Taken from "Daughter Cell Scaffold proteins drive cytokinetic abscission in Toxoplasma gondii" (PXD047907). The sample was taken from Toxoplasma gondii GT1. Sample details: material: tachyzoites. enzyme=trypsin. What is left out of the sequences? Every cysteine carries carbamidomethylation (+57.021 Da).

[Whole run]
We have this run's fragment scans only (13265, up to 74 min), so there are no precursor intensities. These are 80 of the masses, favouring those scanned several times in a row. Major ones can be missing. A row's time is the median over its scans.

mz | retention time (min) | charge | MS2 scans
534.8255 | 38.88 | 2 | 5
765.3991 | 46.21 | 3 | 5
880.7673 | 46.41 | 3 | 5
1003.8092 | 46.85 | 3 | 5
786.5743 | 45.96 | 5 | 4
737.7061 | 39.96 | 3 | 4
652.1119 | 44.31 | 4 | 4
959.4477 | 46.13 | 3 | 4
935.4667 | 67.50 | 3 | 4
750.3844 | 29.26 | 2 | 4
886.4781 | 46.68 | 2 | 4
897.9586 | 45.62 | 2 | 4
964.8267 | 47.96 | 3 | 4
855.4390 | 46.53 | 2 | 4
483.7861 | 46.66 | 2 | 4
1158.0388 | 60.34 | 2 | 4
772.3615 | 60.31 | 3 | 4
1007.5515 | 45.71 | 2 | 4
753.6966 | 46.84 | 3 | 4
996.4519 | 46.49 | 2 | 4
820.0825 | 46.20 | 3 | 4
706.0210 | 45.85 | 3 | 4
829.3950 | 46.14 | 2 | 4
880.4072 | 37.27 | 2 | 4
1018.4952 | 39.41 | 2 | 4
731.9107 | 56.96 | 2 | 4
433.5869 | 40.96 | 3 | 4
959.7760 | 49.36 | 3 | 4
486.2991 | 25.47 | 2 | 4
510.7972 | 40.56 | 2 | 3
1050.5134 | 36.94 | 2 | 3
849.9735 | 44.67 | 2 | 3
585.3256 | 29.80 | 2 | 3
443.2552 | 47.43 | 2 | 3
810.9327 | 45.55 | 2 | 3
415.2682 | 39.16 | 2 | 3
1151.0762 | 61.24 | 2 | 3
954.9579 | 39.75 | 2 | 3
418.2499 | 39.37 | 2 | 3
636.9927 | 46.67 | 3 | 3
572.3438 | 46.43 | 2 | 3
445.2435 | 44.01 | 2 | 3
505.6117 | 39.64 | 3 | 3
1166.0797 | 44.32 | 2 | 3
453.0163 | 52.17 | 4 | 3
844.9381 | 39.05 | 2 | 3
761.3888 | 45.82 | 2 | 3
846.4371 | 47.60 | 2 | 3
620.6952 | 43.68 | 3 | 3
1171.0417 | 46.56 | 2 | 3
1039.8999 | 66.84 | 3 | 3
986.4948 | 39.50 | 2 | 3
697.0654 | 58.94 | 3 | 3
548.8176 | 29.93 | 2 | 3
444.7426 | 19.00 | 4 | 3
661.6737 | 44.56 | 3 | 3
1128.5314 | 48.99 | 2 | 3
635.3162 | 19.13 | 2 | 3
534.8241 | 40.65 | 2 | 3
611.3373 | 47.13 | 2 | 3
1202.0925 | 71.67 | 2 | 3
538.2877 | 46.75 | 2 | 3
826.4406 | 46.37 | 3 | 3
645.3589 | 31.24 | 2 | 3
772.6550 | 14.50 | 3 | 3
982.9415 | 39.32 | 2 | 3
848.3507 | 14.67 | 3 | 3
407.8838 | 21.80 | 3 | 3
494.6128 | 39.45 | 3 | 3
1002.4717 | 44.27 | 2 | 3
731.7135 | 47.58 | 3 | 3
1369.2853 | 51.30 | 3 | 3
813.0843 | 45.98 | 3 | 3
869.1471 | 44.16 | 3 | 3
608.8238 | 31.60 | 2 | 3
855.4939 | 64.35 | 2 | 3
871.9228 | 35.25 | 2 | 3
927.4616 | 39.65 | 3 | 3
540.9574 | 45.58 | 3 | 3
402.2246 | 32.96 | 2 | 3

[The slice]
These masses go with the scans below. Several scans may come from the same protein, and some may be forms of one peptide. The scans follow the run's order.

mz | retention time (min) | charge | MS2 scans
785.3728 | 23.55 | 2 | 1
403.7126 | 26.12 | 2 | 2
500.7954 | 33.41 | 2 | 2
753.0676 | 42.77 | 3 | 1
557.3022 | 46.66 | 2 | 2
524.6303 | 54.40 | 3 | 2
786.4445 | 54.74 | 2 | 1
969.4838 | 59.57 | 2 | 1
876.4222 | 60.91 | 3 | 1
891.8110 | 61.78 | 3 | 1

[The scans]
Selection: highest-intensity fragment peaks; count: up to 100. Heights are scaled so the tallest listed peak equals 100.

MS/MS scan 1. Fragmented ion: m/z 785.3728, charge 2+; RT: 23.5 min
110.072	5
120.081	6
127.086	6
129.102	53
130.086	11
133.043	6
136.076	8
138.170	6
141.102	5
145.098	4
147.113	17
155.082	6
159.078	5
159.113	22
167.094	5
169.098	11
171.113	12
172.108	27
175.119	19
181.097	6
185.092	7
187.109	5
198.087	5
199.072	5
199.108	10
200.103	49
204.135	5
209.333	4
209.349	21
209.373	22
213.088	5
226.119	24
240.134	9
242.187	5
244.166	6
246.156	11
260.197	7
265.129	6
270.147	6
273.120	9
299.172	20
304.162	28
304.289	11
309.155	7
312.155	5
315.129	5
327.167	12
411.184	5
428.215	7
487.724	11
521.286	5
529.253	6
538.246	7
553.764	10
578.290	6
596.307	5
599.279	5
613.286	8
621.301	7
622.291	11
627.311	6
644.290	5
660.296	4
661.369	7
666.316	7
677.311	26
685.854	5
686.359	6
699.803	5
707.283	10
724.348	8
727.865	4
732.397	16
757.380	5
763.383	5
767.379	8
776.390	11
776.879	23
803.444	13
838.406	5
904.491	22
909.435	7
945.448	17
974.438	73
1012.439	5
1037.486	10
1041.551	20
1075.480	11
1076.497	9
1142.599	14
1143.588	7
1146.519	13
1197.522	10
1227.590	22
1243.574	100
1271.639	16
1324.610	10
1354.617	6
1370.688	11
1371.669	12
Suggested sequence: TPQPATPAVCAGDER (confidence 99%)
Source protein: Glycine cleavage T-protein (Aminomethyl transferase) domain-containing protein (TGGT1_237470, S7UR63)
Fragment assignments:
m/z 1243.574: y(12)
m/z 974.438: y(9)
m/z 304.162: y(2)
m/z 677.311: y(13)-H2O++
m/z 299.172: a(3)
m/z 175.119: y(1)
m/z 1146.519: y(11)
m/z 327.167: b(3)
m/z 171.113: a(2)
m/z 487.724: y(9)++
m/z 1075.480: y(10)
m/z 622.291: y(12)++
m/z 199.108: b(2)
m/z 707.283: y(6)
m/z 613.286: y(12)-H2O++
m/z 309.155: b(3)-H2O
m/z 538.246: y(10)++
m/z 1354.617: y(13)-NH3
m/z 133.043: imm C(cam)
m/z 578.290: b(6)-H2O
m/z 270.147: int. PAT
m/z 181.097: b(2)-H2O
m/z 596.307: b(6)

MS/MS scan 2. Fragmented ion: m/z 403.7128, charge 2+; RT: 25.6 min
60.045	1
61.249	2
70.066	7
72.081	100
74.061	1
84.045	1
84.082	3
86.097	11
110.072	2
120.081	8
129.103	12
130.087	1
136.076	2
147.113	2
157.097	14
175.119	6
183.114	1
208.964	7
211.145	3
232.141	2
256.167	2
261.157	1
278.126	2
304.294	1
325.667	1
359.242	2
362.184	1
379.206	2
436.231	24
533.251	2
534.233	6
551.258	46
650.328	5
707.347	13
Suggested sequence: VGGM(+15.99)GKGGK (confidence 60%)
Source protein: Histone H2A (TGGT1_300200, A0A125YP80), if the peptide is right
Fragment assignments:
m/z 72.081: imm V
m/z 157.097: b(2)
m/z 707.347: y(8)
m/z 129.103: a(2)
m/z 650.328: y(7)
m/z 84.082: imm K-NH3
m/z 147.113: y(1)
m/z 325.667: y(7)++
m/z 261.157: y(3)
m/z 130.087: y(1)-NH3

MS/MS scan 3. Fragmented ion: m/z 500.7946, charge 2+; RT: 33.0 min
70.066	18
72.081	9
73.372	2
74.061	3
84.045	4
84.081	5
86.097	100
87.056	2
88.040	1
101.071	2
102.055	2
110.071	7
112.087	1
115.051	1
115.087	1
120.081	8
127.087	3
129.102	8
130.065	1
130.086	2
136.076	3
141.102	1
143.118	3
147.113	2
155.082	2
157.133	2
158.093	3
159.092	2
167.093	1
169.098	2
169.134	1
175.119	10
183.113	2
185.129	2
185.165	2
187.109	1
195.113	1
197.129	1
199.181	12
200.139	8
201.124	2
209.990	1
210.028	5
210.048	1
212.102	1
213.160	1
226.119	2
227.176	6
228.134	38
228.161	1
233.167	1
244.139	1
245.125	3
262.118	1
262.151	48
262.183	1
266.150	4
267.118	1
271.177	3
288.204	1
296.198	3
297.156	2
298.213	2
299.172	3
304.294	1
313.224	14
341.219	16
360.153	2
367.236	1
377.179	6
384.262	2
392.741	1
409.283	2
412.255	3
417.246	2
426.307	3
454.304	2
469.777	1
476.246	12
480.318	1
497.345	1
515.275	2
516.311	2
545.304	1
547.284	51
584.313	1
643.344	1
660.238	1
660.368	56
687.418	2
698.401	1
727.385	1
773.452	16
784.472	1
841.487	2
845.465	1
Suggested sequence: GGIILAVDSR (confidence 99%)
Source protein: Proteasome subunit beta (TGGT1_218920, A0A125YL45)
Fragment assignments:
m/z 86.097: imm L/I
m/z 660.368: y(6)
m/z 547.284: y(5)
m/z 262.151: y(2)
m/z 228.134: b(3)
m/z 341.219: b(4)
m/z 773.452: y(7)
m/z 313.224: a(4)
m/z 476.246: y(4)
m/z 199.181: int. II-CO
m/z 175.119: y(1)
m/z 72.081: imm V
m/z 200.139: a(3)
m/z 227.176: int. II
m/z 377.179: y(3)
m/z 426.307: a(5)
m/z 158.093: y(1)-NH3
m/z 245.125: y(2)-NH3
m/z 360.153: y(3)-NH3
m/z 185.129: int. LA
m/z 454.304: b(5)
m/z 87.056: a(2)
m/z 298.213: int. ILA
m/z 157.133: int. LA-CO
m/z 88.040: imm D
m/z 112.087: imm R-NH3
m/z 643.344: y(6)-NH3
m/z 115.051: b(2)
m/z 244.139: y(2)-H2O

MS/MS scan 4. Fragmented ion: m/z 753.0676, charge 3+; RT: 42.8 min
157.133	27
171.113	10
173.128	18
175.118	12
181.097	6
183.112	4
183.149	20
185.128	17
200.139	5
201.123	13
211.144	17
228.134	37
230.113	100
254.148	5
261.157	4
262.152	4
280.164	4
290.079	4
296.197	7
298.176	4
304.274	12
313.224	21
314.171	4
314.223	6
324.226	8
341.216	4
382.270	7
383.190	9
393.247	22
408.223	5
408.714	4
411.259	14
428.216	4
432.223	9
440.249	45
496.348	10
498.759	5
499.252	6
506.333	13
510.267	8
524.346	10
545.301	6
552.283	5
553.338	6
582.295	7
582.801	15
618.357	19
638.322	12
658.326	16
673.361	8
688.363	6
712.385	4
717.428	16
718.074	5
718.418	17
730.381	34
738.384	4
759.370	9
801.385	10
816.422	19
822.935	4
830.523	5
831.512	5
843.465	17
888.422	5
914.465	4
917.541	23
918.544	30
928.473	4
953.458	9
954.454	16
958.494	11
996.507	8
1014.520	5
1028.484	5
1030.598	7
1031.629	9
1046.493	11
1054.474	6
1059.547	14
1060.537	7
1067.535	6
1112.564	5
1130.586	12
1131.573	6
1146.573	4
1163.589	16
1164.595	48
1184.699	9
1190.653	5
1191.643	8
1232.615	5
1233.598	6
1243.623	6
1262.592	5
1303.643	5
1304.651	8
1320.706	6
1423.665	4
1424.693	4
Suggested sequence: IPSAVGYQPTLATDLGQLQER (confidence 99%)
Source protein: ATP synthase subunit beta (TGGT1_261950, A0A125YYY4)
Fragment assignments:
m/z 730.381: y(6)
m/z 183.149: a(2)
m/z 816.422: b(8)
m/z 211.144: b(2)
m/z 843.465: y(7)
m/z 1059.547: y(9)
m/z 1130.586: y(10)
m/z 175.118: y(1)
m/z 958.494: y(8)
m/z 432.223: y(3)
m/z 673.361: y(5)
m/z 996.507: b(10)-H2O
m/z 545.301: y(4)
m/z 688.363: b(7)
m/z 1112.564: y(10)-H2O
m/z 1014.520: b(10)
m/z 298.176: b(3)
m/z 280.164: b(3)-H2O

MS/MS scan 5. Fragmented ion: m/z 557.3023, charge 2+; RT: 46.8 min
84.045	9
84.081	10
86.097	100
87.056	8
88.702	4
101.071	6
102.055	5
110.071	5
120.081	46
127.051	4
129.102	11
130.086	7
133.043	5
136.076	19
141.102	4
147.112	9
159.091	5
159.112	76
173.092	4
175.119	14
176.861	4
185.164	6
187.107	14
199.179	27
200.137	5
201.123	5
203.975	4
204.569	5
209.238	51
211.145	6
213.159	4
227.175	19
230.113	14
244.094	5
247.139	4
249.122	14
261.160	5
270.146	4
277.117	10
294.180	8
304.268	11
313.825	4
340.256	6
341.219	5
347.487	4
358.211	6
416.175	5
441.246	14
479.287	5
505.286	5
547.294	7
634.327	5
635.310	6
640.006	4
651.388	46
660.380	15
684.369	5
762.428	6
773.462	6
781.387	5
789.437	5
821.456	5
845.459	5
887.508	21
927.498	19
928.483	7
Suggested sequence: SVFEPLFFK (confidence 95%)
Source protein: Transmembrane protein (TGGT1_205360, S7W9U2)
Fragment assignments:
m/z 86.097: imm L/I
m/z 159.112: a(2)
m/z 651.388: y(5)
m/z 120.081: imm F
m/z 927.498: y(7)
m/z 441.246: y(3)
m/z 249.122: int. FE-CO
m/z 187.107: b(2)
m/z 129.102: y(1)-H2O
m/z 84.081: imm K-NH3
m/z 277.117: int. FE
m/z 147.112: y(1)
m/z 84.045: imm E-H2O
m/z 294.180: y(2)
m/z 130.086: y(1)-NH3
m/z 358.211: int. PLF
m/z 211.145: int. PL
m/z 102.055: imm E
m/z 261.160: int. LF

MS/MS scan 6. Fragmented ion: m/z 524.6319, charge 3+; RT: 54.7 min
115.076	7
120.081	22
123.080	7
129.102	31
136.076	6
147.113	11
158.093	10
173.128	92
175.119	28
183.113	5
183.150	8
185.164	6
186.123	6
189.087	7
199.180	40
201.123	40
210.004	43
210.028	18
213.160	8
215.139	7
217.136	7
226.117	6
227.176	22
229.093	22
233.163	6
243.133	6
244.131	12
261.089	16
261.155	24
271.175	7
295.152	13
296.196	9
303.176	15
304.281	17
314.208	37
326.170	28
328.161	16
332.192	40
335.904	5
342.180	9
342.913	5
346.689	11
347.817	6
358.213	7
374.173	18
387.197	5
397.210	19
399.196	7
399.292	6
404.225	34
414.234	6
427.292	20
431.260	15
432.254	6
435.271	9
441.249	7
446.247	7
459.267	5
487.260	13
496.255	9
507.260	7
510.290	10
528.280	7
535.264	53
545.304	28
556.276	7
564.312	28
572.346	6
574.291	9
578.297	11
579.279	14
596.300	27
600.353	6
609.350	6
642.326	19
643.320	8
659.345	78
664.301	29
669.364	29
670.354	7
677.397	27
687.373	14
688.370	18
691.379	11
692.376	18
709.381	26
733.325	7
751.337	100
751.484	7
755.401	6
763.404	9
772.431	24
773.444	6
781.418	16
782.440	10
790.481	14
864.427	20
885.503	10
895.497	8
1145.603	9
Suggested sequence: TVLIMELINNVANK (confidence 99%)
Source protein: ATP synthase subunit beta (TGGT1_261950, A0A125YYY4)
Fragment assignments:
m/z 173.128: a(2)
m/z 659.345: y(6)
m/z 201.123: b(2)
m/z 332.192: y(3)
m/z 314.208: b(3)
m/z 129.102: y(1)-H2O
m/z 669.364: b(6)-H2O
m/z 545.304: y(5)
m/z 261.155: y(2)
m/z 772.431: y(7)
m/z 427.292: b(4)
m/z 642.326: y(6)-NH3
m/z 374.173: int. IME
m/z 328.161: int. NNV
m/z 431.260: y(4)
m/z 687.373: b(6)
m/z 487.260: int. LIME
m/z 244.131: y(2)-NH3
m/z 147.113: y(1)
m/z 782.440: b(7)-H2O
m/z 1145.603: y(10)
m/z 296.196: b(3)-H2O
m/z 528.280: y(5)-NH3
m/z 399.196: int. NNVA
m/z 358.213: int. LIM
m/z 414.234: y(4)-NH3
m/z 755.401: y(7)-NH3
m/z 183.113: b(2)-H2O
Further peaks fit a co-eluting peptide: QAPLDALLSEMTGAR (3+), giving y(1) 175.119, y(3) 303.176, y(4) 404.225, y(5) 535.264, b(6) 596.300, y(7) 751.337, y(8) 864.427

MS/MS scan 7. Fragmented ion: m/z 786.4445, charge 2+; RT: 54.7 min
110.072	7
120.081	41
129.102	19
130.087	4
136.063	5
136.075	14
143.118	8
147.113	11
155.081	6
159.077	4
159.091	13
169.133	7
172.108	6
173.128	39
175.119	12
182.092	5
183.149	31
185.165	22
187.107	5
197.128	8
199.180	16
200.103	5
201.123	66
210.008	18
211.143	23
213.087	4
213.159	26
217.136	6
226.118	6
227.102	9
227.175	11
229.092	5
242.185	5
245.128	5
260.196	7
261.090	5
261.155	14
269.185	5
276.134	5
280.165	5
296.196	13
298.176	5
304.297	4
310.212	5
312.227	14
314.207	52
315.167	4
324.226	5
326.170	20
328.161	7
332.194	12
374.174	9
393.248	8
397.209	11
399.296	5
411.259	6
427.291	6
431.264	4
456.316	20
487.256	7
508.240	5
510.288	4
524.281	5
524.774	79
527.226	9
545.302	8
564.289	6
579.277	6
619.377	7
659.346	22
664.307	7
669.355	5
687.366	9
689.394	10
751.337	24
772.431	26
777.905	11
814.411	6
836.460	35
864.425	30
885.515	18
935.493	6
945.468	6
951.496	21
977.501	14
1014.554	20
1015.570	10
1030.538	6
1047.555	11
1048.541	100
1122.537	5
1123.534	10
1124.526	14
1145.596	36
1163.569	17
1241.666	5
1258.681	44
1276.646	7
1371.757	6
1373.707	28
Same neutral mass as scan 6, in a different charge state and at about the same time. The peaks in common include that scan's y(1), y(2), y(3), y(4), y(5), y(6), y(7) and y(10).
Suggested sequence: TVLIMELINNVANK (confidence 99%)
Source protein: ATP synthase subunit beta (TGGT1_261950, A0A125YYY4)
Fragment assignments:
m/z 201.123: b(2)
m/z 314.207: b(3)
m/z 1258.681: y(11)
m/z 173.128: a(2)
m/z 1145.596: y(10)
m/z 772.431: y(7)
m/z 659.346: y(6)
m/z 1014.554: y(9)
m/z 129.102: y(1)-H2O
m/z 885.515: y(8)
m/z 261.155: y(2)
m/z 296.196: b(3)-H2O
m/z 332.194: y(3)
m/z 147.113: y(1)
m/z 374.174: int. IME
m/z 545.302: y(5)
m/z 487.256: int. LIME
m/z 328.161: int. NNV
m/z 1371.757: y(12)
m/z 427.291: b(4)
m/z 399.296: a(4)
m/z 130.087: y(1)-NH3
m/z 431.264: y(4)
m/z 315.167: y(3)-NH3
Further peaks fit a co-eluting peptide: QAPLDALLSEMTGAR (2+), giving y(1) 175.119, b(2) 200.103, y(6) 664.307, y(7) 751.337, y(8) 864.425, y(9) 977.501, y(10) 1048.541, y(11) 1163.569, y(13) 1373.707

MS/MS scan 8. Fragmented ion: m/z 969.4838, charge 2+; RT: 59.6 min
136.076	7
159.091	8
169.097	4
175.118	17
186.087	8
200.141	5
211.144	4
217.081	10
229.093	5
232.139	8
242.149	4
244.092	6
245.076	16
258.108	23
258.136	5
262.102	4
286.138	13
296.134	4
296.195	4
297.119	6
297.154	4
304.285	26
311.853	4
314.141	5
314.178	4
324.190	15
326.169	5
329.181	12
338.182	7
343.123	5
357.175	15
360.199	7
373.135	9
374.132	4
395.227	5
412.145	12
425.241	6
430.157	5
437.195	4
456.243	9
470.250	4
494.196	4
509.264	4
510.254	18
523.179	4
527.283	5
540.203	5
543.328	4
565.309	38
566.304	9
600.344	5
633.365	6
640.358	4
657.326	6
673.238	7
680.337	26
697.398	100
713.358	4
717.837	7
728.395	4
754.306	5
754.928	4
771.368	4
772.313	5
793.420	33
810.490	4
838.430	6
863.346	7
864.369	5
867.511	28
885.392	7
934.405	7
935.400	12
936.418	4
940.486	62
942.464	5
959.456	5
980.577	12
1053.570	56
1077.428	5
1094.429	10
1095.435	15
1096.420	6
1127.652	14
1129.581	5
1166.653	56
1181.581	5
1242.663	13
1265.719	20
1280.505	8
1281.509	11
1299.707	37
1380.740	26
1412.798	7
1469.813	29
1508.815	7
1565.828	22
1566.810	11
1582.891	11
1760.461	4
Suggested sequence: DEQGQDVLLFIDNIYR (confidence 99%)
Source protein: ATP synthase subunit beta (TGGT1_261950, A0A125YYY4)
Fragment assignments:
m/z 940.486: y(7)
m/z 1166.653: y(9)
m/z 1053.570: y(8)
m/z 565.309: y(4)
m/z 793.420: y(6)
m/z 1380.740: y(11)
m/z 680.337: y(5)
m/z 1565.828: y(13)
m/z 1265.719: y(10)
m/z 175.118: y(1)
m/z 245.076: b(2)
m/z 412.145: b(4)-H2O
m/z 217.081: a(2)
m/z 373.135: b(3)
m/z 456.243: int. QDVL
m/z 186.087: int. QG
m/z 136.076: imm Y
m/z 1508.815: y(12)
m/z 885.392: b(8)
m/z 673.238: b(6)
m/z 338.182: y(2)
m/z 633.365: y(10)++
m/z 244.092: int. QD
m/z 540.203: b(5)-H2O
m/z 772.313: b(7)
m/z 430.157: b(4)
Further peaks fit a co-eluting peptide: ADAVLGLGDFLGIPGPLSAR (2+), giving b(3) 258.108, b(4) 357.175, b(6) 527.283, y(5) 543.328, y(6) 600.344, y(7) 697.398, y(11) 1127.652, b(12) 1129.581, b(13) 1242.663, y(13) 1299.707, y(15) 1469.813, y(16) 1582.891

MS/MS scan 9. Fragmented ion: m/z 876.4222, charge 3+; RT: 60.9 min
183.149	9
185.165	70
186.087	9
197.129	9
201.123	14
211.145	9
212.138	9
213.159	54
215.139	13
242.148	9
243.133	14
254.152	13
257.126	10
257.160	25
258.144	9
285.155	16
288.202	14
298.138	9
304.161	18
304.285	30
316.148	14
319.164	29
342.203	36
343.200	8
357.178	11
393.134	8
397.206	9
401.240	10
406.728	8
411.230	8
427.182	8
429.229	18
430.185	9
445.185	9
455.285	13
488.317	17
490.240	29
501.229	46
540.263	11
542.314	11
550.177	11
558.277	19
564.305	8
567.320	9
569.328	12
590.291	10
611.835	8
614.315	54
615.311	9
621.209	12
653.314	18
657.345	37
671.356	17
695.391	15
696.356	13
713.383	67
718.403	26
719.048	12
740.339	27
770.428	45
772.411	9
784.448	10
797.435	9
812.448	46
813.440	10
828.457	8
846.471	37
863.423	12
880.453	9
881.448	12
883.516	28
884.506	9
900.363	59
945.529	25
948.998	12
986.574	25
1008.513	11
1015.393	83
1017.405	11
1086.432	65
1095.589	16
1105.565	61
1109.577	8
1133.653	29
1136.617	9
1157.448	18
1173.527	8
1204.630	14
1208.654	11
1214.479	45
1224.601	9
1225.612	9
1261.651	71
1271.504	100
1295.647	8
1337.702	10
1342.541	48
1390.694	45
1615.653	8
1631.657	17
Suggested sequence: VIEISDIILGTMAGGAADCSYWER (confidence 99%)
Source protein: Proteasome subunit beta (TGGT1_218920, A0A125YL45)
Fragment assignments:
m/z 1271.504: y(11)
m/z 1015.393: y(7)
m/z 185.165: a(2)
m/z 1086.432: y(8)
m/z 900.363: y(6)
m/z 213.159: b(2)
m/z 1342.541: y(12)
m/z 770.428: b(7)
m/z 1214.479: y(10)
m/z 657.345: b(6)
m/z 342.203: b(3)
m/z 490.240: y(3)
m/z 883.516: b(8)
m/z 740.339: y(5)
m/z 653.314: y(4)
m/z 1157.448: y(9)
m/z 304.161: y(2)
m/z 1631.657: y(15)
m/z 316.148: int. ISD
m/z 455.285: b(4)
m/z 542.314: b(5)
m/z 257.126: int. AGGA
m/z 186.087: int. AGG
m/z 298.138: int. ISD-H2O

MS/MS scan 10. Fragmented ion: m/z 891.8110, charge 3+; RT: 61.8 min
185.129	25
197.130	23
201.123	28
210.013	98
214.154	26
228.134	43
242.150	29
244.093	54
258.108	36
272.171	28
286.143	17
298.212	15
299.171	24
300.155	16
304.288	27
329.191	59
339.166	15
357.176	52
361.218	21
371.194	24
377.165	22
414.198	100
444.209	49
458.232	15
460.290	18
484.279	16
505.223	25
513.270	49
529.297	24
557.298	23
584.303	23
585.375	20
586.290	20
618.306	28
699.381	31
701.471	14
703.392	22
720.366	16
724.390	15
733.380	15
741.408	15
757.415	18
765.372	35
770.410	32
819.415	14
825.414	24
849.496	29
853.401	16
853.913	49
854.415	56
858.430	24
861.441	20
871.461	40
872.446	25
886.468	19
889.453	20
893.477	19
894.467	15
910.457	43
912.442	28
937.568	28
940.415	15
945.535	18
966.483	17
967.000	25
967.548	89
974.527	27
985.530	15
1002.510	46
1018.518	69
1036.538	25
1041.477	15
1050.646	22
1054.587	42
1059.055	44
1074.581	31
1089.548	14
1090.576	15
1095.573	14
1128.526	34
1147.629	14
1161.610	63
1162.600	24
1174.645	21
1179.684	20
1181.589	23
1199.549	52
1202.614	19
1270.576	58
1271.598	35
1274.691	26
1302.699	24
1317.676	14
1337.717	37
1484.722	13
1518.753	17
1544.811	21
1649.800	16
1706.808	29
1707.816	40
Suggested sequence: SLQDIIAILGMDELSEEDKLVVSR (confidence 99%)
Source protein: ATP synthase subunit beta (TGGT1_261950, A0A125YYY4)
Fragment assignments:
m/z 1161.610: y(10)
m/z 854.415: y(15)++ 13C
m/z 357.176: int. LQD
m/z 853.913: y(15)++
m/z 444.209: b(4)
m/z 1002.510: y(18)++
m/z 1059.055: y(19)++
m/z 910.457: y(16)++
m/z 1707.816: y(15) 13C
m/z 1074.581: y(9)
m/z 1706.808: y(15)
m/z 201.123: b(2)
m/z 1274.691: y(11)
m/z 967.000: y(17)++
m/z 529.297: a(5)
m/z 825.414: y(14)++
m/z 557.298: b(5)
m/z 361.218: y(3)
m/z 945.535: y(8)
m/z 460.290: y(4)
m/z 1518.753: y(13)
m/z 1649.800: y(14)
m/z 741.408: b(7)
m/z 724.390: b(7)-NH3
m/z 298.212: int. IIA
m/z 701.471: y(6)

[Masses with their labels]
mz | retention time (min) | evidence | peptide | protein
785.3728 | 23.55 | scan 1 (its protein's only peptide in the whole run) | TPQPATPAVCAGDER | Glycine cleavage T-protein (Aminomethyl transferase) domain-containing protein (S7UR63) (rests on one peptide)
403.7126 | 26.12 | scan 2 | VGGM(+15.99)GKGGK (uncertain) | Histone H2A (A0A125YP80), if the peptide is right
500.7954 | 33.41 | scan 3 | GGIILAVDSR | Proteasome subunit beta (A0A125YL45)
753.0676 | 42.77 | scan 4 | IPSAVGYQPTLATDLGQLQER | ATP synthase subunit beta (A0A125YYY4)
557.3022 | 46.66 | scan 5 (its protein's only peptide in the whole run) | SVFEPLFFK | Transmembrane protein (S7W9U2) (rests on one peptide)
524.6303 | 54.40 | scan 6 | TVLIMELINNVANK | ATP synthase subunit beta (A0A125YYY4)
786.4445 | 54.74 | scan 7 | TVLIMELINNVANK | ATP synthase subunit beta (A0A125YYY4)
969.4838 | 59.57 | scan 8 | DEQGQDVLLFIDNIYR | ATP synthase subunit beta (A0A125YYY4)
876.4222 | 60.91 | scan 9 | VIEISDIILGTMAGGAADCSYWER | Proteasome subunit beta (A0A125YL45)
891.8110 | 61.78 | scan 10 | SLQDIIAILGMDELSEEDKLVVSR | ATP synthase subunit beta (A0A125YYY4)

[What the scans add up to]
- Scans 3 and 9: 2 peptides of Proteasome subunit beta (TGGT1_218920, A0A125YL45). These scans cover residues 106-115 and 130-153 of its 309 residues.
- Scans 4, 6, 7, 8 and 10: 4 peptides of ATP synthase subunit beta (TGGT1_261950, A0A125YYY4). These scans cover residues 234-247, 324-339, 354-374 and 462-485 of its 560 residues.